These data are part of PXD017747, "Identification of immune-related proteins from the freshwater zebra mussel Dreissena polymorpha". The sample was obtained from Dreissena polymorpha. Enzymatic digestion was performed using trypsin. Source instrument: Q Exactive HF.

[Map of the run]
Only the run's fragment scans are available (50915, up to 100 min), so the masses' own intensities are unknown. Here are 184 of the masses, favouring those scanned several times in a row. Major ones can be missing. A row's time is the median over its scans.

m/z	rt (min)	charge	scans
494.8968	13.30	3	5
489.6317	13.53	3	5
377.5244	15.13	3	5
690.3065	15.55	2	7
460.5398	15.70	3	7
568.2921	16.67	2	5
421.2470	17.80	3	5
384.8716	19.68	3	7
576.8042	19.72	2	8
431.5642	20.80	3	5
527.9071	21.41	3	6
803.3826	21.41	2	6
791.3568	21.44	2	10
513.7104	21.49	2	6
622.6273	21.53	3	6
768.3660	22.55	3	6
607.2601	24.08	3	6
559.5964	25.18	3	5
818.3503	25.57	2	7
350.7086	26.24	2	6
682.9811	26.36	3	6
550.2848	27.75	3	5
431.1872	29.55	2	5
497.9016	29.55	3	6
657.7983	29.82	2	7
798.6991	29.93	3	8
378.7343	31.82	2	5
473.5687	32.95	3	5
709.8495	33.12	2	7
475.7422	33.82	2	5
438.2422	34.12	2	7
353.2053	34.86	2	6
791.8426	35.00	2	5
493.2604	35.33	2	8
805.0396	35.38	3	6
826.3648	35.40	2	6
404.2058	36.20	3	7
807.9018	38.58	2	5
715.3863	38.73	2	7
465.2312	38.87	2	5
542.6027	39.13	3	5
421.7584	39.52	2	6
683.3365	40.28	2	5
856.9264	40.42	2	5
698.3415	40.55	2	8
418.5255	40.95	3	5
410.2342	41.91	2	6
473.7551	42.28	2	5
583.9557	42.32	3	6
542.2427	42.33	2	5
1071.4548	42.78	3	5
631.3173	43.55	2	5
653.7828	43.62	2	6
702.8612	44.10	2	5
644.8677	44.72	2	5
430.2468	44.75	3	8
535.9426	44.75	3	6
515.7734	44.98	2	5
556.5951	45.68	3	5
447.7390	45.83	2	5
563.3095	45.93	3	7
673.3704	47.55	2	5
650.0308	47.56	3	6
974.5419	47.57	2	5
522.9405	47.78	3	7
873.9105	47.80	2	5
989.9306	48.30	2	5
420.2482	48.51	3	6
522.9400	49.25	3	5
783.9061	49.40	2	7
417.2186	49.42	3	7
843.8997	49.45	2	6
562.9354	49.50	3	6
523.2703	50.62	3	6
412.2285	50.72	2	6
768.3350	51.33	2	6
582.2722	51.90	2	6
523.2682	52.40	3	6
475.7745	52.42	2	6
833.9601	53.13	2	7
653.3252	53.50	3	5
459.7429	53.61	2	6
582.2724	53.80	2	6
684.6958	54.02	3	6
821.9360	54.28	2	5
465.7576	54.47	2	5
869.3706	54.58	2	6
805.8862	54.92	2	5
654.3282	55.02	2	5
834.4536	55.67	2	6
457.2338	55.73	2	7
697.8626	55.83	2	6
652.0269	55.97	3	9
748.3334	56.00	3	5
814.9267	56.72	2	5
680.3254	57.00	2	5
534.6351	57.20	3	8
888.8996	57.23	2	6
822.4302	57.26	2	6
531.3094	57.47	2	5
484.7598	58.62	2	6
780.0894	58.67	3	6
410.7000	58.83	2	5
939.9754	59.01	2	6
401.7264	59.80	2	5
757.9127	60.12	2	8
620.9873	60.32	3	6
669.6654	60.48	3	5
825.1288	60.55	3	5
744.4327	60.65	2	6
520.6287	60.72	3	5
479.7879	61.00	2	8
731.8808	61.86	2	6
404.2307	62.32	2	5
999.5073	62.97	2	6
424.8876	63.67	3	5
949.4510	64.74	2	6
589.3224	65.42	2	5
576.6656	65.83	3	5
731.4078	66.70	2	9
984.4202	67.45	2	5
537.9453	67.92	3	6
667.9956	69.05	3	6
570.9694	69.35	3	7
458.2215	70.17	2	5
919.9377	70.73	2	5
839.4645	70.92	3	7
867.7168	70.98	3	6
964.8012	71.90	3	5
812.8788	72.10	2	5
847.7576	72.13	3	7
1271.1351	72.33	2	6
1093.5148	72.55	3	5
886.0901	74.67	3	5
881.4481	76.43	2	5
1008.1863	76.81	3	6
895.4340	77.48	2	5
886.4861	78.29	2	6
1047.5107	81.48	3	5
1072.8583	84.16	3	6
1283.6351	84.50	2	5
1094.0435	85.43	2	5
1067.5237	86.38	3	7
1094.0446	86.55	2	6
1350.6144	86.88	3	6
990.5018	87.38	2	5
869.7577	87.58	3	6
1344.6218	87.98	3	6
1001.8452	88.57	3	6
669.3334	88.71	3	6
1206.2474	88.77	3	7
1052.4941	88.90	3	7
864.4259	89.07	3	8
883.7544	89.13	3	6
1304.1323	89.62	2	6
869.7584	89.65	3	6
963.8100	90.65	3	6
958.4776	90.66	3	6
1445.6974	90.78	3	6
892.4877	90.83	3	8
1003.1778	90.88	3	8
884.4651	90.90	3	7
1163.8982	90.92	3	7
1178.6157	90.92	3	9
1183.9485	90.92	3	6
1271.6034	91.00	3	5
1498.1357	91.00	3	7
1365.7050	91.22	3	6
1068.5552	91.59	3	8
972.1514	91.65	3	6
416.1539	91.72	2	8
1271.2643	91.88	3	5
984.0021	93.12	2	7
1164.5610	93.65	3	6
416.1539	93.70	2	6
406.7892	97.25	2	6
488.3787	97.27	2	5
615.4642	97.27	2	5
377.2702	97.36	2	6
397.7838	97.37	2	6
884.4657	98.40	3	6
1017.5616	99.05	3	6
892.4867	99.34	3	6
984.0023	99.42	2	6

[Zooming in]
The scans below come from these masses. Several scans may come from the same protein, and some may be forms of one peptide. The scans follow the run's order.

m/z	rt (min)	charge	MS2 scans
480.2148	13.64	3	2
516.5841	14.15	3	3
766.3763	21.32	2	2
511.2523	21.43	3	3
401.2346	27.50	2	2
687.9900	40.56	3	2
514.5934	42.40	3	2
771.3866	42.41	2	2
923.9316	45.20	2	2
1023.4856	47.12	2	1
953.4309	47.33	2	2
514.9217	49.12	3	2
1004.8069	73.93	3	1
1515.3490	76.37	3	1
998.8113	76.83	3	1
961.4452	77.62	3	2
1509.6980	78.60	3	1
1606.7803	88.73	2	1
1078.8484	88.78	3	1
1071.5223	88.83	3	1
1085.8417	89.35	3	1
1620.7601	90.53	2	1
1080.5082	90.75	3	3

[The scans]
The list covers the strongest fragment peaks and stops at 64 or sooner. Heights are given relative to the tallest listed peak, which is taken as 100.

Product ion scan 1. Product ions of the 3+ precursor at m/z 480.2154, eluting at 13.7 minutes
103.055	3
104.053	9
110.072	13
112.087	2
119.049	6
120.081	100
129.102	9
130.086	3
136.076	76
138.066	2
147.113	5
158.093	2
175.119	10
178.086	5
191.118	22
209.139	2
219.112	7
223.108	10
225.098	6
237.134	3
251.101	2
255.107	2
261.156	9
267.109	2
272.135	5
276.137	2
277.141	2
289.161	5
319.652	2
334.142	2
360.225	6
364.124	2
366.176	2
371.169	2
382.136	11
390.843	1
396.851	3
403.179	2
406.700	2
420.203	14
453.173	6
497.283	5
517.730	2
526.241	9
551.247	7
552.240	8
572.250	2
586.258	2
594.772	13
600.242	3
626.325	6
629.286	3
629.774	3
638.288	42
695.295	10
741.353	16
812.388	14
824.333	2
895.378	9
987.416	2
Best hit: YSHRAEGSMMNR
ID confidence: 99%
From: Vitellogenin domain-containing protein (DPMN_192633, A0A9D4BFA6)
Ions assigned:
y1+: 175.119
y2+: 289.161
y3+: 420.203
y4+: 551.247
y6+: 695.295
y7+: 824.333
y8+: 895.378
y9++: 526.241
y10++: 594.772
y10+++: 396.851
y11++: 638.288
b2+: 251.101
y1-NH3+: 158.093
y2-NH3+: 272.135
y3-NH3+: 403.179
y9-NH3++: 517.730
y10-NH3++: 586.258
y11-H2O++: 629.286
y11-NH3++: 629.774
a2+: 223.108
internal-SH: 225.098
M immonium: 104.053
H immonium: 110.072
R-NH3 immonium: 112.087
Y immonium: 136.076
Further peaks fit a co-eluting peptide: FADEHVNK [z=2] - y1+ 147.113, b2+ 219.112, y2+ 261.156, b3+ 334.142, y3+ 360.225, y4+ 497.283, b5+ 600.242, y5+ 626.325, y6+ 741.353, y7+ 812.388

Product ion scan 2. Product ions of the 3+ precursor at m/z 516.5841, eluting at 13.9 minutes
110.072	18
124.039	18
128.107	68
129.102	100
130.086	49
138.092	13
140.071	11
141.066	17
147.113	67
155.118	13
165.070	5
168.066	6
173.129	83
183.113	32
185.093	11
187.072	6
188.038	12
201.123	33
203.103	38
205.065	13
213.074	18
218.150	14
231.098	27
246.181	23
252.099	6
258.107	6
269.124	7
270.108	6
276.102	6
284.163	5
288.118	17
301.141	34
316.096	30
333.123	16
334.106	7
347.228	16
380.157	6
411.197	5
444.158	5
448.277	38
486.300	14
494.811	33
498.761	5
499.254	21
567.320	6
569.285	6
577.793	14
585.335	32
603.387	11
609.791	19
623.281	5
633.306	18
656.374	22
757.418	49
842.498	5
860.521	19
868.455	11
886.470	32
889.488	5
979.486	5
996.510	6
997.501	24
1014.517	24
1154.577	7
Best hit: VTEGM(ox)QQ(deam)TAHTTVK
ID confidence: 95%
From: Vitellogenin domain-containing protein (DPMN_192633, A0A9D4BFA6)
Ions assigned:
y1+: 147.113
y2+: 246.181
y3+: 347.228
y4+: 448.277
y5+: 585.335
y6+: 656.374
y7+: 757.418
y8+: 886.470
y9+: 1014.517
y11++: 609.791
b2+: 201.123
y1-H2O+: 129.102
y1-NH3+: 130.086
y5-H2O+: 567.320
y5-H2O++: 284.163
y8-H2O+: 868.455
y9-H2O+: 996.510
y9-NH3+: 997.501
y9-H2O++: 498.761
y9-NH3++: 499.254
y11-CH4SO+: 1154.577
y11-CH4SO++: 577.793
b2-H2O+: 183.113
a2+: 173.129
internal-TT-H2O: 185.093
internal-EG: 187.072
internal-TT: 203.103
internal-GM(ox): 205.065
internal-TE: 231.098
internal-QQ(deam): 258.107
internal-TEG-H2O: 270.108
internal-M(ox)Q: 276.102
internal-TEG: 288.118
internal-EGM(ox)-H2O: 316.096
internal-GM(ox)Q: 333.123
internal-EGM(ox): 334.106
internal-TAHT: 411.197
H immonium: 110.072

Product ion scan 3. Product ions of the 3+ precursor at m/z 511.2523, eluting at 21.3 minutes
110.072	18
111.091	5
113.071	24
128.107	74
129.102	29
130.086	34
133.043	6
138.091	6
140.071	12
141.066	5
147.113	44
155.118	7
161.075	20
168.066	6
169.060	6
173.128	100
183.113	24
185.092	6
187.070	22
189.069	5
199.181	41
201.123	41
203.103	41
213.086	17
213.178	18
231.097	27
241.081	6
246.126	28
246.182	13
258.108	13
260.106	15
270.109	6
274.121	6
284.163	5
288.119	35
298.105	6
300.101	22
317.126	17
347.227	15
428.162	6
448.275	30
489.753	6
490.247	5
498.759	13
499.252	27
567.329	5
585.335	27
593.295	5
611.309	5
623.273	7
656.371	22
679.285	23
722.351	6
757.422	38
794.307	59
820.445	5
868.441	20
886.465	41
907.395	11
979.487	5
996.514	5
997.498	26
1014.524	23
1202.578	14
Relative to scan 2, this peptide measures about 16.00 Da lighter. Shared peaks include scan 2's y2+, y3+, y4+, y5+, y6+, y7+, y8+ and y9+.
Best hit: VTEGMQQ(deam)TAHTTVK
ID confidence: 98%
From: Vitellogenin domain-containing protein (DPMN_192633, A0A9D4BFA6)
Ions assigned:
y1+: 147.113
y2+: 246.182
y3+: 347.227
y4+: 448.275
y5+: 585.335
y6+: 656.371
y7+: 757.422
y8+: 886.465
y9+: 1014.524
y11+: 1202.578
b2+: 201.123
y1-H2O+: 129.102
y1-NH3+: 130.086
y5-H2O+: 567.329
y5-H2O++: 284.163
y8-H2O+: 868.441
y9-H2O+: 996.514
y9-NH3+: 997.498
y9-H2O++: 498.759
y9-NH3++: 499.252
b2-H2O+: 183.113
a2+: 173.128
internal-GM-CO: 161.075
internal-EG-H2O: 169.060
internal-TT-H2O: 185.092
internal-EG: 187.070
internal-GM: 189.069
internal-TT: 203.103
internal-TE-H2O: 213.086
internal-TE: 231.097
internal-QQ(deam): 258.108
internal-MQ: 260.106
internal-TEG-H2O: 270.109
internal-TEG: 288.119
internal-GMQ: 317.126
H immonium: 110.072

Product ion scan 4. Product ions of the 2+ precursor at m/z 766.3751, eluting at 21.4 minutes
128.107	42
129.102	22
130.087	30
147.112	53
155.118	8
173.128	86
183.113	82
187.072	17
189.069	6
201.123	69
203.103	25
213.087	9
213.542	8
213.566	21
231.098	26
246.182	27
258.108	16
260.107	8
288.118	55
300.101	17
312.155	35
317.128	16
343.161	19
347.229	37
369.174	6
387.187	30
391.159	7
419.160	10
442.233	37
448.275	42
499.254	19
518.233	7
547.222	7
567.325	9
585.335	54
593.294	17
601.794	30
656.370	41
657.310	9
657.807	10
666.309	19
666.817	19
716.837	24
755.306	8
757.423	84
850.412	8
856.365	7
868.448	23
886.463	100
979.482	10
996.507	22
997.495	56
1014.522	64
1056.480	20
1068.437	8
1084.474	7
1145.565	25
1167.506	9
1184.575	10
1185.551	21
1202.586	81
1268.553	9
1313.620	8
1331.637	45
Same neutral mass as scan 3, in a different charge state and at about the same time. The peaks in common include that scan's y3+, y4+, y5+, y6+, y7+, y8+, y9+ and y11+.
Best hit: VTEGMQQ(deam)TAHTTVK
ID confidence: 99%
From: Vitellogenin domain-containing protein (DPMN_192633, A0A9D4BFA6)
Ions assigned:
y1+: 147.112
y2+: 246.182
y3+: 347.229
y4+: 448.275
y5+: 585.335
y6+: 656.370
y7+: 757.423
y8+: 886.463
y9+: 1014.522
y10+: 1145.565
y11+: 1202.586
y11++: 601.794
y12+: 1331.637
y12++: 666.309
y13++: 716.837
b2+: 201.123
b4+: 387.187
b5+: 518.233
b10+: 1084.474
y1-H2O+: 129.102
y1-NH3+: 130.087
y5-H2O+: 567.325
y8-H2O+: 868.448
y9-H2O+: 996.507
y9-NH3+: 997.495
y9-NH3++: 499.254
y11-H2O+: 1184.575
y11-NH3+: 1185.551
y12-H2O+: 1313.620
y12-H2O++: 657.310
y12-NH3++: 657.807
b2-H2O+: 183.113
b3-H2O+: 312.155
b4-H2O+: 369.174
b11-H2O+: 1167.506
b12-H2O+: 1268.553
a2+: 173.128
a10+: 1056.480
internal-EG: 187.072
internal-GM: 189.069
internal-TT: 203.103
internal-TE-H2O: 213.087
internal-TE: 231.098
internal-QQ(deam): 258.108
internal-MQ: 260.107
internal-TEG: 288.118
internal-GMQ: 317.128
internal-TEGM: 419.160
y12++ iso1: 666.817

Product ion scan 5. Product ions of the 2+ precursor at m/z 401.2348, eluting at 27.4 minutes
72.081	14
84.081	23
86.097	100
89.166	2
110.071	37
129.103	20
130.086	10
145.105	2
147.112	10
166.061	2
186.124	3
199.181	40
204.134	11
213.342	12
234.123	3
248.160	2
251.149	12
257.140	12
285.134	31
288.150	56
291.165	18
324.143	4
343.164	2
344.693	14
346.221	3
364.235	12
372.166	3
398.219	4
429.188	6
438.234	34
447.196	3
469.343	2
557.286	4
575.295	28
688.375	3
Best hit: LLHFSGK
ID confidence: 99%
From: Vitellogenin domain-containing protein (DPMN_192633, A0A9D4BFA6)
Ions assigned:
y1+: 147.112
y2+: 204.134
y3+: 291.165
y4+: 438.234
y5+: 575.295
y5++: 288.150
y6+: 688.375
y6++: 344.693
b3+: 364.235
y1-H2O+: 129.103
y1-NH3+: 130.086
y2-H2O+: 186.124
y5-H2O+: 557.286
b3-H2O+: 346.221
a2+: 199.181
internal-LH: 251.149
internal-HF-CO: 257.140
internal-HF: 285.134
internal-HFS: 372.166
internal-LHF: 398.219
internal-HFSG: 429.188
K-NH3 immonium: 84.081
L/I immonium: 86.097
H immonium: 110.071

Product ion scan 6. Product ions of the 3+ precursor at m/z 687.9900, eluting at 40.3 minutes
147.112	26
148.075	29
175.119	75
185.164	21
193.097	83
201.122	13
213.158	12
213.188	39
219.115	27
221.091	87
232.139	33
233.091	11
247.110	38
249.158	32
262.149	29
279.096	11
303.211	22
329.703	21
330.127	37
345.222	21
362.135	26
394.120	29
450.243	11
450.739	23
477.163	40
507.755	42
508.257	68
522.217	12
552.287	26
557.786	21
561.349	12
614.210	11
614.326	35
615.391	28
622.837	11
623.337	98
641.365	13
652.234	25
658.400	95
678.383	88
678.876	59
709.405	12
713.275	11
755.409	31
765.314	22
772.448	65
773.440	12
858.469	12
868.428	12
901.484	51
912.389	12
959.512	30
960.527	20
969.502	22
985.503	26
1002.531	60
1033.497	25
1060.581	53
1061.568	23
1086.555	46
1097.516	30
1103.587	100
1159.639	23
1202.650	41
Best hit: YGYDDVM(ox)VTTENPSK(carb)KR
ID confidence: 85%
Competing matches: YGYDDVM(ox)VTTENPSKK(carb)R, 5%
From: Vitellogenin domain-containing protein (DPMN_192633, A0A9D4BFA6)
Ions assigned under the best match:
y1+: 175.119
y2+: 303.211
y4+: 561.349
y5+: 658.400
y5++: 329.703
y6+: 772.448
y7+: 901.484
y8+: 1002.531
y9+: 1103.587
y9++: 552.287
y10+: 1202.650
b2+: 221.091
b5+: 614.210
b6+: 713.275
y5-NH3+: 641.365
y6-NH3+: 755.409
y8-NH3+: 985.503
y9-NH3+: 1086.555
a2+: 193.097
internal-VT: 201.122
internal-VM(ox)-CO: 219.115
internal-VM(ox): 247.110
internal-YD: 279.096
internal-DVM(ox): 362.135
internal-DDVM(ox): 477.163

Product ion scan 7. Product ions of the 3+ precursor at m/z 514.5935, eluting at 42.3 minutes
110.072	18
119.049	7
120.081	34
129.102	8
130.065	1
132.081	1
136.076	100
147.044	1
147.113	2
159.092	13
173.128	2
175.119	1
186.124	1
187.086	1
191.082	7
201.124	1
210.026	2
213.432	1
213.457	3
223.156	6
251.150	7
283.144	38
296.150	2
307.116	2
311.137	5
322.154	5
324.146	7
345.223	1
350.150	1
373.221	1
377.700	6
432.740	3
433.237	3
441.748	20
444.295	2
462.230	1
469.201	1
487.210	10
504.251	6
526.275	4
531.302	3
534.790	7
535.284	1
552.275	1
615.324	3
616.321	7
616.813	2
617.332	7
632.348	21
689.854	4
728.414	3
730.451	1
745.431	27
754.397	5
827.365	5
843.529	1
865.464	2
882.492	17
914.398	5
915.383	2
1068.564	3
Best hit: YFYWHLTNNRK
ID confidence: 99%
From: Vitellogenin domain-containing protein (DPMN_192633, A0A9D4BFA6)
Ions assigned:
y1+: 147.113
y4+: 531.302
y5+: 632.348
y6+: 745.431
y6++: 373.221
y7+: 882.492
y7++: 441.748
y8+: 1068.564
y8++: 534.790
y9++: 616.321
y10++: 689.854
b2+: 311.137
y1-H2O+: 129.102
y5-NH3+: 615.324
y7-NH3+: 865.464
y7-H2O++: 432.740
y7-NH3++: 433.237
y8-NH3++: 526.275
a2+: 283.144
internal-HL-CO: 223.156
internal-HL: 251.150
internal-WH-CO: 296.150
internal-YW-CO: 322.154
internal-WH: 324.146
internal-YW: 350.150
internal-YWH: 487.210
H immonium: 110.072
F immonium: 120.081
Y immonium: 136.076
W immonium: 159.092

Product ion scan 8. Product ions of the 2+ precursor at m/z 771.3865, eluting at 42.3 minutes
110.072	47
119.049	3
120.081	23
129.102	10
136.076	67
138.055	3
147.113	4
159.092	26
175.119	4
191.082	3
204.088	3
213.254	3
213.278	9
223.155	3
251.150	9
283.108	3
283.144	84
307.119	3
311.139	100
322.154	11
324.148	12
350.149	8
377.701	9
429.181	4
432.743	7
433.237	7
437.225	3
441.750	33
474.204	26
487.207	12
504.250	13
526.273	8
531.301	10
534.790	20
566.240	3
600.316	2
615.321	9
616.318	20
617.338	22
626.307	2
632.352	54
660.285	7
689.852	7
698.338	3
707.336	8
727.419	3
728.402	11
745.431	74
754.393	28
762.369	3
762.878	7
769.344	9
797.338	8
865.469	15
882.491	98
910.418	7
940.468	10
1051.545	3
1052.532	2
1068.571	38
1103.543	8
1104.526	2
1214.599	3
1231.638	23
The same neutral mass as scan 7, at another charge and at about the same time. Shared peaks include that scan's y5+, y6+, y7+, y7++, y8+, y8++, y9++ and y10++.
Best hit: YFYWHLTNNRK
ID confidence: 99%
From: Vitellogenin domain-containing protein (DPMN_192633, A0A9D4BFA6)
Ions assigned:
y1+: 147.113
y4+: 531.301
y5+: 632.352
y6+: 745.431
y7+: 882.491
y7++: 441.750
y8+: 1068.571
y8++: 534.790
y9+: 1231.638
y9++: 616.318
y10++: 689.852
b2+: 311.139
b3+: 474.204
b4+: 660.285
b5+: 797.338
b6+: 910.418
b10++: 698.338
y1-H2O+: 129.102
y5-NH3+: 615.321
y6-H2O+: 727.419
y6-NH3+: 728.402
y7-NH3+: 865.469
y7-H2O++: 432.743
y7-NH3++: 433.237
y8-NH3+: 1051.545
y8-NH3++: 526.273
y9-NH3+: 1214.599
a2+: 283.144
a5+: 769.344
parent-NH3++: 762.878
internal-HL-CO: 223.155
internal-HL: 251.150
internal-YW-CO: 322.154
internal-WH: 324.148
internal-YW: 350.149
internal-YWH: 487.207
H immonium: 110.072
F immonium: 120.081
Y immonium: 136.076
W immonium: 159.092

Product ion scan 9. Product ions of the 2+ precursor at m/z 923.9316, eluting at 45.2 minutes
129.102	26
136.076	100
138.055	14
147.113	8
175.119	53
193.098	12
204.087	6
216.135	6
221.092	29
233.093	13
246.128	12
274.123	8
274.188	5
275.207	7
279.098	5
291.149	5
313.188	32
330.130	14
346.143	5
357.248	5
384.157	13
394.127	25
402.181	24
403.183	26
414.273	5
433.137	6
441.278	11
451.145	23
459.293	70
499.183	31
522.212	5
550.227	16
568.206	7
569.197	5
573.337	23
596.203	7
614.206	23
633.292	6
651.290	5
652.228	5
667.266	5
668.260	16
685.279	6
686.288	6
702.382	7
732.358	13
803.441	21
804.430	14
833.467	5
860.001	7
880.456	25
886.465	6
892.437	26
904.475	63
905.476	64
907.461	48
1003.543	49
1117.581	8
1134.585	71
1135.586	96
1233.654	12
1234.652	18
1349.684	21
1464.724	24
Best hit: YGYDDVMVTTENPSKK
ID confidence: 99%
From: Vitellogenin domain-containing protein (DPMN_192633, A0A9D4BFA6)
Ions assigned:
y1+: 147.113
y2+: 275.207
y4+: 459.293
y5+: 573.337
y6+: 702.382
y8+: 904.475
y9+: 1003.543
y10+: 1134.585
y11+: 1233.654
y13++: 732.358
b2+: 221.092
b3+: 384.157
b4+: 499.183
b5+: 614.206
y1-H2O+: 129.102
y8-H2O+: 886.465
b5-H2O+: 596.203
a2+: 193.098
internal-SK: 216.135
internal-YD: 279.098
internal-PSK: 313.188
internal-DDV: 330.130
internal-DVM: 346.143
internal-YDD: 394.127
internal-GYDD: 451.145
Y immonium: 136.076
y8+ iso1: 905.476
y10+ iso1: 1135.586
y11+ iso1: 1234.652

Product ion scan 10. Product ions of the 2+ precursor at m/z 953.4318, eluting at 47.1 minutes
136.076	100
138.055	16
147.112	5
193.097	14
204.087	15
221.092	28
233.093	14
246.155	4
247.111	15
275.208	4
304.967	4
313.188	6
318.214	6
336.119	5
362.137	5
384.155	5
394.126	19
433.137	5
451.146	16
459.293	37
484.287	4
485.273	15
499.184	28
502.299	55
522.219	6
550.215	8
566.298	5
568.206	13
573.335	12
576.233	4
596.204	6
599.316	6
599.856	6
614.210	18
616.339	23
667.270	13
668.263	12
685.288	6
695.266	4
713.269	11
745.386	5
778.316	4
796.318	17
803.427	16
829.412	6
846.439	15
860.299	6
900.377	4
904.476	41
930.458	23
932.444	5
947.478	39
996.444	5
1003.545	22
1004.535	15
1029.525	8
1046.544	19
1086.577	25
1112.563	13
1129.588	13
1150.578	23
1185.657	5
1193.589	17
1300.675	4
Against scan 6, this peptide measures about 156.10 Da lighter. Shared peaks include that scan's b2+, b5+ and b6+. Moved by the same mass: that scan's y2+ to 147.112 (y1+ here), y5+ to 502.299 (y4+ here), y6+ to 616.339 (y5+ here), y7+ to 745.386 (y6+ here), y8+ to 846.439 (y7+ here).
Best hit: YGYDDVM(ox)VTTENPSK(carb)K
ID confidence: 90%
From: Vitellogenin domain-containing protein (DPMN_192633, A0A9D4BFA6)
Ions assigned:
y1+: 147.112
y2+: 318.214
y4+: 502.299
y5+: 616.339
y6+: 745.386
y7+: 846.439
y8+: 947.478
y9+: 1046.544
y10+: 1193.589
b2+: 221.092
b3+: 384.155
b4+: 499.184
b5+: 614.210
b6+: 713.269
b7+: 860.299
y4-H2O+: 484.287
y4-NH3+: 485.273
y5-NH3+: 599.316
y7-NH3+: 829.412
y8-NH3+: 930.458
y9-NH3+: 1029.525
y10-CH4SO+: 1129.588
b5-H2O+: 596.204
b6-H2O+: 695.266
b7-CH4SO+: 796.318
a2+: 193.097
internal-VM(ox): 247.111
internal-GYD: 336.119
internal-DVM(ox): 362.137
internal-YDD: 394.126
internal-GYDD: 451.146
Y immonium: 136.076

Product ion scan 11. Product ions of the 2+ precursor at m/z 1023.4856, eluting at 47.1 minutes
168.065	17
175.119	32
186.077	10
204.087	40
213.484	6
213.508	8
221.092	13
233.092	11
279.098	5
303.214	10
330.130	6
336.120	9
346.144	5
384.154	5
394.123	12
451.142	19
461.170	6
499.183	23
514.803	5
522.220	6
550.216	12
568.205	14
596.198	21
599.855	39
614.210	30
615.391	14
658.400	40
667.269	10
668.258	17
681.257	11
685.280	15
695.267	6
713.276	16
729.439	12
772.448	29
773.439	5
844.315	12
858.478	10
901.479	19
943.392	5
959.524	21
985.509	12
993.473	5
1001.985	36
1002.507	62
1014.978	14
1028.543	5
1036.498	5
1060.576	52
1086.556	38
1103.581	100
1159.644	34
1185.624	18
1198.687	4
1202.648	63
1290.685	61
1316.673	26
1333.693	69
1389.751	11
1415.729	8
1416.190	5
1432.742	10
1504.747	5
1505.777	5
Relative to scan 6, this peptide measures about 15.99 Da lighter. The peaks in common include scan 6's b6+, y1+, y2+, y5+, y6+, y7+, y9+ and y10+.
Best hit: YGYDDVMVTTENPSK(carb)KR
ID confidence: 85%
Competing matches: YGYDDVMVTTENPSKK(carb)R, 5%
From: Vitellogenin domain-containing protein (DPMN_192633, A0A9D4BFA6)
Ions assigned under the best match:
y1+: 175.119
y2+: 303.214
y5+: 658.400
y6+: 772.448
y7+: 901.479
y9+: 1103.581
y10+: 1202.648
y11+: 1333.693
y12+: 1432.742
b2+: 221.092
b3+: 384.154
b4+: 499.183
b5+: 614.210
b6+: 713.276
b7+: 844.315
b8+: 943.392
y8-NH3+: 985.509
y9-NH3+: 1086.556
y10-NH3+: 1185.624
y11-NH3+: 1316.673
y12-NH3+: 1415.729
b5-H2O+: 596.198
b6-H2O+: 695.267
a6+: 685.280
parent-NH3++: 1014.978
internal-YD: 279.098
internal-DDV: 330.130
internal-GYD: 336.120
internal-DVM: 346.144
internal-YDD: 394.123
internal-DDVM: 461.170

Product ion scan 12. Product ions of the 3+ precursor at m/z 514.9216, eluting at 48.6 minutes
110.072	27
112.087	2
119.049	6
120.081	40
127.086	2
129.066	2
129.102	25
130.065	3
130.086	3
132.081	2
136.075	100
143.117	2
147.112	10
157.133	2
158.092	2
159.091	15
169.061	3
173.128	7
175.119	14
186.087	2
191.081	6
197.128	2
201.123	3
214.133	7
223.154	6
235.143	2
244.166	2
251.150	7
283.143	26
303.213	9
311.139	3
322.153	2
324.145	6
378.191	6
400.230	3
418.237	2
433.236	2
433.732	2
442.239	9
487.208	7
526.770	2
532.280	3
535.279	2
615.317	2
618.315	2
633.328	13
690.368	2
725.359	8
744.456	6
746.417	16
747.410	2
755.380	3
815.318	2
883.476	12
Compared with scan 7, the neutral mass is about 0.98 Da heavier. Recurring here: that scan's b2+ and y1+. Shifted by that mass, divided by the ion's charge: scan 7's y4+ to 532.280, y5+ to 633.328, y6+ to 746.417, y7+ to 883.476, y7++ to 442.239.
Best hit: YFYWHLTNN(deam)RK
ID confidence: 85%
Competing matches: YFYWHLTN(deam)NRK, 15%
From: Vitellogenin domain-containing protein (DPMN_192633, A0A9D4BFA6)
Ions assigned under the best match:
y1+: 147.112
y2+: 303.213
y3+: 418.237
y4+: 532.280
y5+: 633.328
y6+: 746.417
y7+: 883.476
y7++: 442.239
y8++: 535.279
b2+: 311.139
y1-H2O+: 129.102
y1-NH3+: 130.086
y3-H2O+: 400.230
y5-H2O+: 615.317
y7-H2O++: 433.236
y7-NH3++: 433.732
y8-NH3++: 526.770
a2+: 283.143
internal-HL-CO: 223.154
internal-HL: 251.150
internal-WH: 324.145
internal-YWH: 487.208
H immonium: 110.072
R-NH3 immonium: 112.087
F immonium: 120.081
Y immonium: 136.075
W immonium: 159.091

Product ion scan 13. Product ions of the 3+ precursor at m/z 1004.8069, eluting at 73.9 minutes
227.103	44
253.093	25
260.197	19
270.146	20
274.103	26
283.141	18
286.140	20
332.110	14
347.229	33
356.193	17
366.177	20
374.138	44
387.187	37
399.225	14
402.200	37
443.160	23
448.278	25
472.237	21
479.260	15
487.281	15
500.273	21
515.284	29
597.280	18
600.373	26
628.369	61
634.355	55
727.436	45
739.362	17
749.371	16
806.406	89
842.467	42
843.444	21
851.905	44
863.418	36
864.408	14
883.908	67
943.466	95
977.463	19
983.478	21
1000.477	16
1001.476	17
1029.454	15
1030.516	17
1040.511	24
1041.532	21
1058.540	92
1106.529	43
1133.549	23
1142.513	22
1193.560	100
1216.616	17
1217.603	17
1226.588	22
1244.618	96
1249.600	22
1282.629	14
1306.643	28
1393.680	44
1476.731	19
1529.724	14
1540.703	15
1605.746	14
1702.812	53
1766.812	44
Best hit: KTGDLIVDSEWPEM(ox)SLSYHGDWTSLK picked at isotope +2
ID confidence: 98%
From: Vitellogenin domain-containing protein (DPMN_192633, A0A9D4BFA6)
Ions assigned:
y2+: 260.197
y3+: 347.229
y4+: 448.278
y5+: 634.355
y7+: 806.406
y8+: 943.466
y8++: 472.237
y9+: 1106.529
y10+: 1193.560
y10++: 597.280
y11+: 1306.643
y12+: 1393.680
y13+: 1540.703
y15+: 1766.812
y15++: 883.908
b4+: 402.200
b5+: 515.284
b6+: 628.369
b7+: 727.436
b8+: 842.467
b10+: 1058.540
b11+: 1244.618
y15-CH4SO+: 1702.812
y15-CH4SO++: 851.905
b3-NH3+: 270.146
a6+: 600.373
a11+: 1216.616
internal-PE: 227.103
internal-TGD: 274.103
internal-GDL: 286.140
internal-DSE: 332.110
internal-PEM(ox): 374.138
internal-TGDL: 387.187
internal-GDLI: 399.225

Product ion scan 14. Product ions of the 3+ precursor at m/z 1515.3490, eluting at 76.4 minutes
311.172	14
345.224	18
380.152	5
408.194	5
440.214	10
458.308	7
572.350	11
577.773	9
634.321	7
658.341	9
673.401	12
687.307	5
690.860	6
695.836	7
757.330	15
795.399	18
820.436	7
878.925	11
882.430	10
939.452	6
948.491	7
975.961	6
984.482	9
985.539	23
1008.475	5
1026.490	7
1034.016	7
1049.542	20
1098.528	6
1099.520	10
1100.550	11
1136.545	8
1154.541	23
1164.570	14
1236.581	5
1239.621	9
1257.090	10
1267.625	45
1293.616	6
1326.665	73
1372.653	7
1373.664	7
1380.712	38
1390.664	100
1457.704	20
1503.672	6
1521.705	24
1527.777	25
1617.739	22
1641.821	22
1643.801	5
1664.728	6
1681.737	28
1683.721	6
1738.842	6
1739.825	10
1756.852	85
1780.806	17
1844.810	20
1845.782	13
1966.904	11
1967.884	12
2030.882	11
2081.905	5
Best hit: MYLLHHSGSQILFNDPNVETTDWYC(cam)MPEDTQM(ox)TNIIGR picked at isotope +1
ID confidence: 99%
From: Vitellogenin domain-containing protein (DPMN_192633, A0A9D4BFA6)
Ions assigned:
y3+: 345.224
y4+: 458.308
y5+: 572.350
y6+: 673.401
y7+: 820.436
y8+: 948.491
y9+: 1049.542
y10+: 1164.570
y11+: 1293.616
y12+: 1390.664
y12++: 695.836
y13+: 1521.705
y14+: 1681.737
y15+: 1844.810
y16+: 2030.882
b3+: 408.194
b5+: 658.341
b6+: 795.399
b7+: 882.430
b8+: 939.452
b9+: 1026.490
b10+: 1154.541
b10++: 577.773
b11+: 1267.625
b11++: 634.321
b12+: 1380.712
b12++: 690.860
b13+: 1527.777
b14+: 1641.821
b15+: 1756.852
b15++: 878.925
b17++: 984.482
b18++: 1034.016
b19++: 1098.528
b22++: 1257.090
y9-CH4SO+: 985.539
y12-CH4SO+: 1326.665
y12-H2O+: 1372.653
y13-CH4SO+: 1457.704
y14-CH4SO+: 1617.739
y15-CH4SO+: 1780.806
y17-CH4SO+: 2081.905
b9-H2O+: 1008.475
b15-H2O+: 1738.842
b15-NH3+: 1739.825
b17-NH3++: 975.961
internal-PNV: 311.172
internal-PNVE: 440.214
y12-H2O+ iso1: 1373.664

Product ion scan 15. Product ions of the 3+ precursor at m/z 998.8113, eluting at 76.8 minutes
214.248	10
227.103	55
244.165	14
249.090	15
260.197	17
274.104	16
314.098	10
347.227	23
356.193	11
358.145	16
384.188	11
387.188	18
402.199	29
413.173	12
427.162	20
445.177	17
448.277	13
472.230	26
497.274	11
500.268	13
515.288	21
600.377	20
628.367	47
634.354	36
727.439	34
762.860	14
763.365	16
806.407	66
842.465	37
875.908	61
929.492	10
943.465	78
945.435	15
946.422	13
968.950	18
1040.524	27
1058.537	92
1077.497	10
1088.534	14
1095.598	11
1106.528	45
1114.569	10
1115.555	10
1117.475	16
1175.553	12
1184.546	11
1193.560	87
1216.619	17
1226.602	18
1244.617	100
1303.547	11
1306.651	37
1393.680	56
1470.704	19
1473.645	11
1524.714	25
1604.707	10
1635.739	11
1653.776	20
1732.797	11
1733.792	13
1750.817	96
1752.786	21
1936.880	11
Best hit: KTGDLIVDSEWPEMSLSYHGDWTSLK
ID confidence: 99%
From: Vitellogenin domain-containing protein (DPMN_192633, A0A9D4BFA6)
Ions assigned:
y2+: 260.197
y3+: 347.227
y4+: 448.277
y5+: 634.354
y7+: 806.407
y8+: 943.465
y8++: 472.230
y9+: 1106.528
y10+: 1193.560
y11+: 1306.651
y12+: 1393.680
y13+: 1524.714
y13++: 762.860
y14+: 1653.776
y15+: 1750.817
y15++: 875.908
y16+: 1936.880
y16++: 968.950
b4+: 402.199
b5+: 515.288
b6+: 628.367
b7+: 727.439
b8+: 842.465
b9+: 929.492
b10+: 1058.537
b11+: 1244.617
b13+: 1470.704
y9-H2O+: 1088.534
y10-H2O+: 1175.553
y14-H2O+: 1635.739
y15-H2O+: 1732.797
y15-NH3+: 1733.792
b4-H2O+: 384.188
b5-H2O+: 497.274
b10-H2O+: 1040.524
b11-H2O+: 1226.602
a11+: 1216.619
internal-PE: 227.103
internal-TGD: 274.104
internal-PEM: 358.145
internal-TGDL: 387.188
internal-PEMS: 445.177
y13++ iso1: 763.365

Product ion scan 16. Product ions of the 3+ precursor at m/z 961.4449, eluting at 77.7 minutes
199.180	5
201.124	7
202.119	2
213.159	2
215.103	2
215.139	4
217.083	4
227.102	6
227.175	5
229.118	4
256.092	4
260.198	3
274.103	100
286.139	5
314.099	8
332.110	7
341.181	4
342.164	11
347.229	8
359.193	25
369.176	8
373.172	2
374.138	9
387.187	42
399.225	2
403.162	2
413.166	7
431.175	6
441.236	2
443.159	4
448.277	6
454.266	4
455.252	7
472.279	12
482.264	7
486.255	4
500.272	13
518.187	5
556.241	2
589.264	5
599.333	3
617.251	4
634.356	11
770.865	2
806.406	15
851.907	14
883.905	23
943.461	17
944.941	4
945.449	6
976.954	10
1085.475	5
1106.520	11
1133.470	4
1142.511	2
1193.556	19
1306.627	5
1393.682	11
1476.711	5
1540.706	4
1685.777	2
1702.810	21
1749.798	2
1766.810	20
Against scan 15, this peptide measures about 112.10 Da lighter. Shared peaks include scan 15's y4+, y5+, y7+, y8+, y9+, y10+, y11+ and y12+.
Best hit: TGDLIVDSEWPEM(ox)SLSYHGDWTSLK
ID confidence: 99%
From: Vitellogenin domain-containing protein (DPMN_192633, A0A9D4BFA6)
Ions assigned:
y2+: 260.198
y3+: 347.229
y4+: 448.277
y5+: 634.356
y7+: 806.406
y8+: 943.461
y9+: 1106.520
y10+: 1193.556
y11+: 1306.627
y12+: 1393.682
y13+: 1540.706
y13++: 770.865
y15+: 1766.810
y15++: 883.905
y16++: 976.954
y19++: 1142.511
b3+: 274.103
b4+: 387.187
b5+: 500.272
b6+: 599.333
y13-CH4SO+: 1476.711
y15-CH4SO+: 1702.810
y15-NH3+: 1749.798
y15-CH4SO++: 851.907
y16-CH4SO++: 944.941
b3-H2O+: 256.092
b4-H2O+: 369.176
b5-H2O+: 482.264
a4+: 359.193
a5+: 472.279
internal-LI-CO: 199.180
internal-SL: 201.124
internal-IV: 213.159
internal-VD: 215.103
internal-SE: 217.083
internal-PE: 227.102
internal-LI: 227.175
internal-DL: 229.118
internal-GDL: 286.139
internal-DSE-H2O: 314.099
internal-DSE: 332.110
internal-PEM(ox): 374.138
internal-GDLI: 399.225
internal-SEW: 403.162
internal-VDSE: 431.175
internal-DSEW: 518.187
y16-CH4SO++ iso1: 945.449

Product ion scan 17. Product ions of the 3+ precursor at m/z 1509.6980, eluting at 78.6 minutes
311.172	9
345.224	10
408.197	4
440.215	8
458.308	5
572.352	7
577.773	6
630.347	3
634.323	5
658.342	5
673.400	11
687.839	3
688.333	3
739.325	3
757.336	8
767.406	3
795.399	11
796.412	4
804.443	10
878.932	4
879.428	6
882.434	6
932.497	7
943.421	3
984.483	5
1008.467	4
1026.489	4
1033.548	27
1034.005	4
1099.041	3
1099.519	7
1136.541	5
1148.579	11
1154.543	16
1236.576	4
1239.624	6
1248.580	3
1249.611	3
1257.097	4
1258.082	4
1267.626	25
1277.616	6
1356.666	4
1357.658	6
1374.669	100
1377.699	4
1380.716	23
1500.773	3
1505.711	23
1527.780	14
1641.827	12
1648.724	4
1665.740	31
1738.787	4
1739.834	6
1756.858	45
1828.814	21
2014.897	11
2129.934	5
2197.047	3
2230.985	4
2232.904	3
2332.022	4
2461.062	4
Best hit: MYLLHHSGSQILFNDPNVETTDWYC(cam)MPEDTQMTNIIGR
ID confidence: 90%
From: Vitellogenin domain-containing protein (DPMN_192633, A0A9D4BFA6)
Ions assigned:
y3+: 345.224
y4+: 458.308
y5+: 572.352
y6+: 673.400
y7+: 804.443
y8+: 932.497
y9+: 1033.548
y10+: 1148.579
y11+: 1277.616
y12+: 1374.669
y12++: 687.839
y13+: 1505.711
y14+: 1665.740
y15+: 1828.814
y16+: 2014.897
y17+: 2129.934
y18+: 2230.985
y19+: 2332.022
y20+: 2461.062
b3+: 408.197
b5+: 658.342
b6+: 795.399
b7+: 882.434
b9+: 1026.489
b10+: 1154.543
b10++: 577.773
b11+: 1267.626
b11++: 634.323
b12+: 1380.716
b13+: 1527.780
b14+: 1641.827
b15+: 1756.858
b15++: 878.932
b17++: 984.483
b18++: 1034.005
b22++: 1257.097
y12-H2O+: 1356.666
y12-NH3+: 1357.658
y14-NH3+: 1648.724
b9-H2O+: 1008.467
b10-H2O+: 1136.541
b11-H2O+: 1249.611
b15-NH3+: 1739.834
b22-NH3++: 1248.580
b29-H2O++: 1738.787
a5+: 630.347
a6+: 767.406
internal-PNV: 311.172
internal-PNVE: 440.215
b15++ iso1: 879.428

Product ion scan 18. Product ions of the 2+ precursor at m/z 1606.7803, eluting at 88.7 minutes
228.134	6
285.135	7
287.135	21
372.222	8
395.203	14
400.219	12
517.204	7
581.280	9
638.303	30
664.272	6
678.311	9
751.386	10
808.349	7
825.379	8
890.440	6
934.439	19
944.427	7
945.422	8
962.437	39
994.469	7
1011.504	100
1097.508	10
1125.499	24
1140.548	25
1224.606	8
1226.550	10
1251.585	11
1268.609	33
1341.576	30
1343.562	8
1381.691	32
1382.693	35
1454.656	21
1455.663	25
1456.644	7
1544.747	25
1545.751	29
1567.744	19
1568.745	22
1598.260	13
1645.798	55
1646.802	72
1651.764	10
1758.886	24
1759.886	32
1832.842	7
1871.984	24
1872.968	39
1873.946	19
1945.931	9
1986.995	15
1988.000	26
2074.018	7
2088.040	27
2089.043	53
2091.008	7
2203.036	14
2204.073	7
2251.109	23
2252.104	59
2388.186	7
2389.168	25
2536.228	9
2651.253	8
Best hit: TANLYDFHYTDLITYLQEPYLGWGYR
ID confidence: 99%
From: Vitellogenin domain-containing protein (DPMN_192633, A0A9D4BFA6)
Ions assigned:
y3+: 395.203
y4+: 581.280
y5+: 638.303
y6+: 751.386
y8+: 1011.504
y9+: 1140.548
y10+: 1268.609
y11+: 1381.691
y12+: 1544.747
y13+: 1645.798
y14+: 1758.886
y15+: 1871.984
y16+: 1986.995
y17+: 2088.040
y18+: 2251.109
y19+: 2388.186
b3+: 287.135
b4+: 400.219
b6+: 678.311
b7+: 825.379
b8+: 962.437
b9+: 1125.499
b10+: 1226.550
b11+: 1341.576
b12+: 1454.656
b13+: 1567.744
y8-NH3+: 994.469
y10-NH3+: 1251.585
b7-NH3+: 808.349
b8-H2O+: 944.427
b14-NH3+: 1651.764
a4+: 372.222
a8+: 934.439
a9+: 1097.508
parent-NH3++: 1598.260
internal-NL: 228.134
internal-FH: 285.135
internal-HYTD: 517.204
b8-H2O+ iso1: 945.422
y11+ iso1: 1382.693
b12+ iso1: 1455.663
y12+ iso1: 1545.751
b13+ iso1: 1568.745
y13+ iso1: 1646.802
y14+ iso1: 1759.886
y16+ iso1: 1988.000
y17+ iso1: 2089.043
y18+ iso1: 2252.104

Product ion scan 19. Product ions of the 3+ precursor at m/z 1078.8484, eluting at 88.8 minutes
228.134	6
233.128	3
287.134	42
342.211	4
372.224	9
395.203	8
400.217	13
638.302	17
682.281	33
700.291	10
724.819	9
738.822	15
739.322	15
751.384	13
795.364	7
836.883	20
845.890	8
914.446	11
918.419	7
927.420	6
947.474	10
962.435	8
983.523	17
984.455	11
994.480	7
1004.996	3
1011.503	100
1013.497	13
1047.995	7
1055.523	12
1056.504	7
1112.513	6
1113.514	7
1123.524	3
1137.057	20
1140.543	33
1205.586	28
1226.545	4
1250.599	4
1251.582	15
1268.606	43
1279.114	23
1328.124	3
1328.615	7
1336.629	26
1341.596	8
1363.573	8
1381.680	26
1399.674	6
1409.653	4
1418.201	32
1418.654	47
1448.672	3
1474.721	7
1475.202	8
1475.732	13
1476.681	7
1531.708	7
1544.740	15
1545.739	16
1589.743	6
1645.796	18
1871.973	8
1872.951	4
Compared with scan 18, this peptide measures about 21.98 Da heavier. The peaks in common include that scan's y6+, y8+, y9+, y10+, y11+, y12+, y13+ and y15+. Moved by the same mass: that scan's b11+ to 1363.573, b13+ to 1589.743.
Best hit: TANLYDFHYTDLITYLQEPYLGWGYR plus a sodium ion in place of a proton (+21.982 Da), site not determined
ID confidence: 90%
From: Vitellogenin domain-containing protein (DPMN_192633, A0A9D4BFA6)
Ions assigned:
y3+: 395.203
y5+: 638.302
y6+: 751.384
y7+: 914.446
y8+: 1011.503
y9+: 1140.543
y10+: 1268.606
y11+: 1381.680
y12+: 1544.740
y13+: 1645.796
y15+: 1871.973
y16++: 1004.996
y17++: 1055.523
y18++: 1137.057
y19++: 1205.586
y20++: 1279.114
y21++: 1336.629
y23++: 1474.721
y24++: 1531.708
b3+: 287.134
b4+: 400.217
b8+: 962.435
b10+: 1226.545
b11+: 1363.573
b11++: 682.281
b12++: 738.822
b13+: 1589.743
b13++: 795.364
b14++: 845.890
b15++: 927.420
b17++: 1047.995
b18++: 1112.513
y8-NH3+: 994.480
y9-NH3+: 1123.524
y10-H2O+: 1250.599
y10-NH3+: 1251.582
y21-NH3++: 1328.124
y22-NH3++: 1409.653
b14-H2O++: 836.883
b15-H2O++: 918.419
a4+: 372.224
internal-NL: 228.134
b12++ iso1: 739.322
y21-NH3++ iso1: 1328.615
y12+ iso1: 1545.739

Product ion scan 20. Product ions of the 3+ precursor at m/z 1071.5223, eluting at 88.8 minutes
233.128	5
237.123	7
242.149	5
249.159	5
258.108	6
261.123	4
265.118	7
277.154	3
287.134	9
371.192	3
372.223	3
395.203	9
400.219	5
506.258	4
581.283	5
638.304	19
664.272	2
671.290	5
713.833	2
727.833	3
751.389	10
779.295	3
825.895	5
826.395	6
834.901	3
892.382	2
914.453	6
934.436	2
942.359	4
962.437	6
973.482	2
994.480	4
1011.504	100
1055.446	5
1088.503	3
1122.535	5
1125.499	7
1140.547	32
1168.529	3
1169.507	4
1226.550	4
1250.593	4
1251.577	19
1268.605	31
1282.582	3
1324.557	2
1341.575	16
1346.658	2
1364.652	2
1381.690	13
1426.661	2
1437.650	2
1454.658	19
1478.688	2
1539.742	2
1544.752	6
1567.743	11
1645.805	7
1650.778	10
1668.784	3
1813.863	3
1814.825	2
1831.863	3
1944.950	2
The same neutral mass as scan 18, at another charge and at about the same time. Recurring here: scan 18's y5+, y6+, y8+, y9+, y10+, y11+, y12+ and y13+.
Best hit: TANLYDFHYTDLITYLQEPYLGWGYR
ID confidence: 99%
From: Vitellogenin domain-containing protein (DPMN_192633, A0A9D4BFA6)
Ions assigned:
y3+: 395.203
y4+: 581.283
y5+: 638.304
y6+: 751.389
y7+: 914.453
y8+: 1011.504
y8++: 506.258
y9+: 1140.547
y10+: 1268.605
y11+: 1381.690
y12+: 1544.752
y13+: 1645.805
b3+: 287.134
b4+: 400.219
b8+: 962.437
b9+: 1125.499
b10+: 1226.550
b11+: 1341.575
b11++: 671.290
b12+: 1454.658
b12++: 727.833
b13+: 1567.743
b14+: 1668.784
b14++: 834.901
b15+: 1831.863
b16+: 1944.950
y8-NH3+: 994.480
y9-H2O+: 1122.535
y10-H2O+: 1250.593
y10-NH3+: 1251.577
y11-NH3+: 1364.652
b11-NH3+: 1324.557
b14-H2O+: 1650.778
b14-H2O++: 825.895
b15-NH3+: 1814.825
a4+: 372.223
a8+: 934.436
a12+: 1426.661
a13+: 1539.742
internal-PY-CO: 233.128
internal-YT-CO: 237.123
internal-LQ: 242.149
internal-LY-CO: 249.159
internal-QE: 258.108
internal-PY: 261.123
internal-YT: 265.118
internal-LY: 277.154
internal-LQE: 371.192
b14-H2O++ iso1: 826.395

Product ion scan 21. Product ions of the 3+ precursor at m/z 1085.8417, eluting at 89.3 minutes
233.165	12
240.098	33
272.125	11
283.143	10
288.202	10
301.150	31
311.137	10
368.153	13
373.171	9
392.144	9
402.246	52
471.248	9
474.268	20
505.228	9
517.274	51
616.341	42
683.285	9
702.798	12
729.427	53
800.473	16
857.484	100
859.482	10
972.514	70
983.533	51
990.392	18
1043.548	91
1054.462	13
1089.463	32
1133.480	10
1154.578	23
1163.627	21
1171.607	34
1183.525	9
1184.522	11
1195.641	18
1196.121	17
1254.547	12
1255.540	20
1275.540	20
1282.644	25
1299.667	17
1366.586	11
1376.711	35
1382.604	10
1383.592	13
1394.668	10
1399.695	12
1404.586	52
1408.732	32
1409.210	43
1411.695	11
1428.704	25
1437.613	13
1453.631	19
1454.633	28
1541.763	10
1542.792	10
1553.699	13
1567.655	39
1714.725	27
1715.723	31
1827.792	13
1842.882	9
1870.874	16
Best hit: DGVTW(ox)YDHVWEYFIEQQADGALVDNLR
ID confidence: 60%
Competing matches: DGVTWYDH(ox)VWEYFIEQQADGALVDNLR, 15%
From: Vitellogenin domain-containing protein (DPMN_192633, A0A9D4BFA6), if the peptide is right
Ions assigned under the best match:
y2+: 288.202
y3+: 402.246
y4+: 517.274
y5+: 616.341
y6+: 729.427
y7+: 800.473
y8+: 857.484
y9+: 972.514
y10+: 1043.548
y11+: 1171.607
y12+: 1299.667
y13+: 1428.704
b3+: 272.125
b4+: 373.171
b8+: 990.392
b9+: 1089.463
b10+: 1275.540
b11+: 1404.586
b11++: 702.798
b12+: 1567.655
b13+: 1714.725
b14+: 1827.792
y11-NH3+: 1154.578
y12-NH3+: 1282.644
y13-NH3+: 1411.695
b18-H2O++: 1133.480
b21-NH3++: 1255.540
internal-YF-CO: 283.143
internal-YF: 311.137
b13+ iso1: 1715.723

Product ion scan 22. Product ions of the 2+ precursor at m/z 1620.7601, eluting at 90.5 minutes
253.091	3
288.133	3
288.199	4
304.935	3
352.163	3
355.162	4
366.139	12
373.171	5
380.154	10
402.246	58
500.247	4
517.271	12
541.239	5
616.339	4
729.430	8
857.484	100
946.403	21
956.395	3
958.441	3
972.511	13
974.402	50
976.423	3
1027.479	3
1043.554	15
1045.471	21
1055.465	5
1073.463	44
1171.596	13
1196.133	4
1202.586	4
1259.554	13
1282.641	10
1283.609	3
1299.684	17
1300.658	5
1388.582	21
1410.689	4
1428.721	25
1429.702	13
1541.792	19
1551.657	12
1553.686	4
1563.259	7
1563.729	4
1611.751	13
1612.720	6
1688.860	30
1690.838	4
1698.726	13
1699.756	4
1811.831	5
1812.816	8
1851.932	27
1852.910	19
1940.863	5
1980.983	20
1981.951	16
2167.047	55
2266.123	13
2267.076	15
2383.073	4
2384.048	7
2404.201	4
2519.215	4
Best hit: DGVTWYDHVWEYFIEQQADGALVDNLR picked at isotope +1
ID confidence: 99%
From: Vitellogenin domain-containing protein (DPMN_192633, A0A9D4BFA6)
Ions assigned:
y2+: 288.199
y3+: 402.246
y4+: 517.271
y5+: 616.339
y6+: 729.430
y8+: 857.484
y9+: 972.511
y10+: 1043.554
y11+: 1171.596
y12+: 1299.684
y13+: 1428.721
y14+: 1541.792
y15+: 1688.860
y16+: 1851.932
y17+: 1980.983
y18+: 2167.047
y19+: 2266.123
b4+: 373.171
b8+: 974.402
b9+: 1073.463
b10+: 1259.554
b11+: 1388.582
b12+: 1551.657
b13+: 1698.726
b14+: 1811.831
b15+: 1940.863
b19+: 2383.073
y4-NH3+: 500.247
y12-NH3+: 1282.641
y13-H2O+: 1410.689
b4-H2O+: 355.162
b5-H2O+: 541.239
b8-H2O+: 956.395
b9-H2O+: 1055.465
a8+: 946.403
a9+: 1045.471
parent-NH3++: 1611.751
internal-DH: 253.091
internal-TW: 288.133
internal-DHV: 352.163

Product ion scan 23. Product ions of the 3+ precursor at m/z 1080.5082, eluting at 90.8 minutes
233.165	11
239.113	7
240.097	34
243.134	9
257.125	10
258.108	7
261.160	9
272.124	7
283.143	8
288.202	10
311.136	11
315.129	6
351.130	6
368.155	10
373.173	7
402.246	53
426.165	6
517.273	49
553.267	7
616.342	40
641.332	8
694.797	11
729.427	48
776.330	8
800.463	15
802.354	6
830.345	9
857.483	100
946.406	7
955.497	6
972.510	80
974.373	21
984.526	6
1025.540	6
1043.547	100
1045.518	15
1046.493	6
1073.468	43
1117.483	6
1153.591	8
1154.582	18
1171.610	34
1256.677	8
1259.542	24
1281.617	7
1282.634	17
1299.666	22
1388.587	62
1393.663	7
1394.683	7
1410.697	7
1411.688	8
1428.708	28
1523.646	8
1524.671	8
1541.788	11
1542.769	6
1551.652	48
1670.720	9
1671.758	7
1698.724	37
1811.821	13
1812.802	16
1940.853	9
Best hit: DGVTWYDHVWEYFIEQQADGALVDNLR
ID confidence: 99%
From: Vitellogenin domain-containing protein (DPMN_192633, A0A9D4BFA6)
Ions assigned:
y2+: 288.202
y3+: 402.246
y4+: 517.273
y5+: 616.342
y6+: 729.427
y7+: 800.463
y8+: 857.483
y9+: 972.510
y10+: 1043.547
y11+: 1171.610
y12+: 1299.666
y13+: 1428.708
y14+: 1541.788
b3+: 272.124
b4+: 373.173
b9+: 1073.468
b10+: 1259.542
b11+: 1388.587
b11++: 694.797
b12+: 1551.652
b12++: 776.330
b13+: 1698.724
b14+: 1811.821
b15+: 1940.853
y10-H2O+: 1025.540
y11-H2O+: 1153.591
y11-NH3+: 1154.582
y12-NH3+: 1282.634
y12-H2O++: 641.332
y13-H2O+: 1410.697
y13-NH3+: 1411.688
a13+: 1670.720
internal-FI-CO: 233.165
internal-EQ-H2O: 240.097
internal-IE: 243.134
internal-QQ: 257.125
internal-EQ: 258.108
internal-FI: 261.160
internal-QAD: 315.129
internal-EYFI: 553.267

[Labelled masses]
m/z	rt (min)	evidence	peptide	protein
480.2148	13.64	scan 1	YSHRAEGSMMNR	Vitellogenin domain-containing protein (A0A9D4BFA6)
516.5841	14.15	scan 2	VTEGM(ox)QQ(deam)TAHTTVK	Vitellogenin domain-containing protein (A0A9D4BFA6)
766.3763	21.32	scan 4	VTEGMQQ(deam)TAHTTVK	Vitellogenin domain-containing protein (A0A9D4BFA6)
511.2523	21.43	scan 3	VTEGMQQ(deam)TAHTTVK	Vitellogenin domain-containing protein (A0A9D4BFA6)
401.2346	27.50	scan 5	LLHFSGK	Vitellogenin domain-containing protein (A0A9D4BFA6)
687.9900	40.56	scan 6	YGYDDVM(ox)VTTENPSK(carb)KR (site uncertain)	Vitellogenin domain-containing protein (A0A9D4BFA6)
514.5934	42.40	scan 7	YFYWHLTNNRK	Vitellogenin domain-containing protein (A0A9D4BFA6)
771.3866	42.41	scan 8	YFYWHLTNNRK	Vitellogenin domain-containing protein (A0A9D4BFA6)
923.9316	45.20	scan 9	YGYDDVMVTTENPSKK	Vitellogenin domain-containing protein (A0A9D4BFA6)
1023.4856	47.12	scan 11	YGYDDVMVTTENPSK(carb)KR (site uncertain)	Vitellogenin domain-containing protein (A0A9D4BFA6)
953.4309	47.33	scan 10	YGYDDVM(ox)VTTENPSK(carb)K	Vitellogenin domain-containing protein (A0A9D4BFA6)
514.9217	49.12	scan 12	YFYWHLTNN(deam)RK (site uncertain)	Vitellogenin domain-containing protein (A0A9D4BFA6)
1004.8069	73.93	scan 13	KTGDLIVDSEWPEM(ox)SLSYHGDWTSLK picked at isotope +2	Vitellogenin domain-containing protein (A0A9D4BFA6)
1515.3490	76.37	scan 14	MYLLHHSGSQILFNDPNVETTDWYC(cam)MPEDTQM(ox)TNIIGR picked at isotope +1	Vitellogenin domain-containing protein (A0A9D4BFA6)
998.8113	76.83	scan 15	KTGDLIVDSEWPEMSLSYHGDWTSLK	Vitellogenin domain-containing protein (A0A9D4BFA6)
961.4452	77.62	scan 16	TGDLIVDSEWPEM(ox)SLSYHGDWTSLK	Vitellogenin domain-containing protein (A0A9D4BFA6)
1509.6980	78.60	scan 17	MYLLHHSGSQILFNDPNVETTDWYC(cam)MPEDTQMTNIIGR	Vitellogenin domain-containing protein (A0A9D4BFA6)
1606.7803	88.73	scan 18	TANLYDFHYTDLITYLQEPYLGWGYR	Vitellogenin domain-containing protein (A0A9D4BFA6)
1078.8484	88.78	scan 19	TANLYDFHYTDLITYLQEPYLGWGYR with a sodium ion in place of a proton (+21.982 Da) (unlocalised)	Vitellogenin domain-containing protein (A0A9D4BFA6)
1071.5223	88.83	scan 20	TANLYDFHYTDLITYLQEPYLGWGYR	Vitellogenin domain-containing protein (A0A9D4BFA6)
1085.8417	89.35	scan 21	DGVTW(ox)YDHVWEYFIEQQADGALVDNLR (uncertain)	Vitellogenin domain-containing protein (A0A9D4BFA6), if the peptide is right
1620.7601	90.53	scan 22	DGVTWYDHVWEYFIEQQADGALVDNLR picked at isotope +1	Vitellogenin domain-containing protein (A0A9D4BFA6)
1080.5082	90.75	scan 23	DGVTWYDHVWEYFIEQQADGALVDNLR	Vitellogenin domain-containing protein (A0A9D4BFA6)

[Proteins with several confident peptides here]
- Scans 1, 2, 3, 4, 5, 6, 7, 8, 9, 10, 11, 12, 13, 14, 15, 16, 17, 18, 19, 20, 22 and 23: 11 peptides of Vitellogenin domain-containing protein (DPMN_192633, A0A9D4BFA6). These scans cover residues 963-979, 998-1042, 1078-1178 and 1264-1277 of its 1555 residues. Scan 21 may belong here too.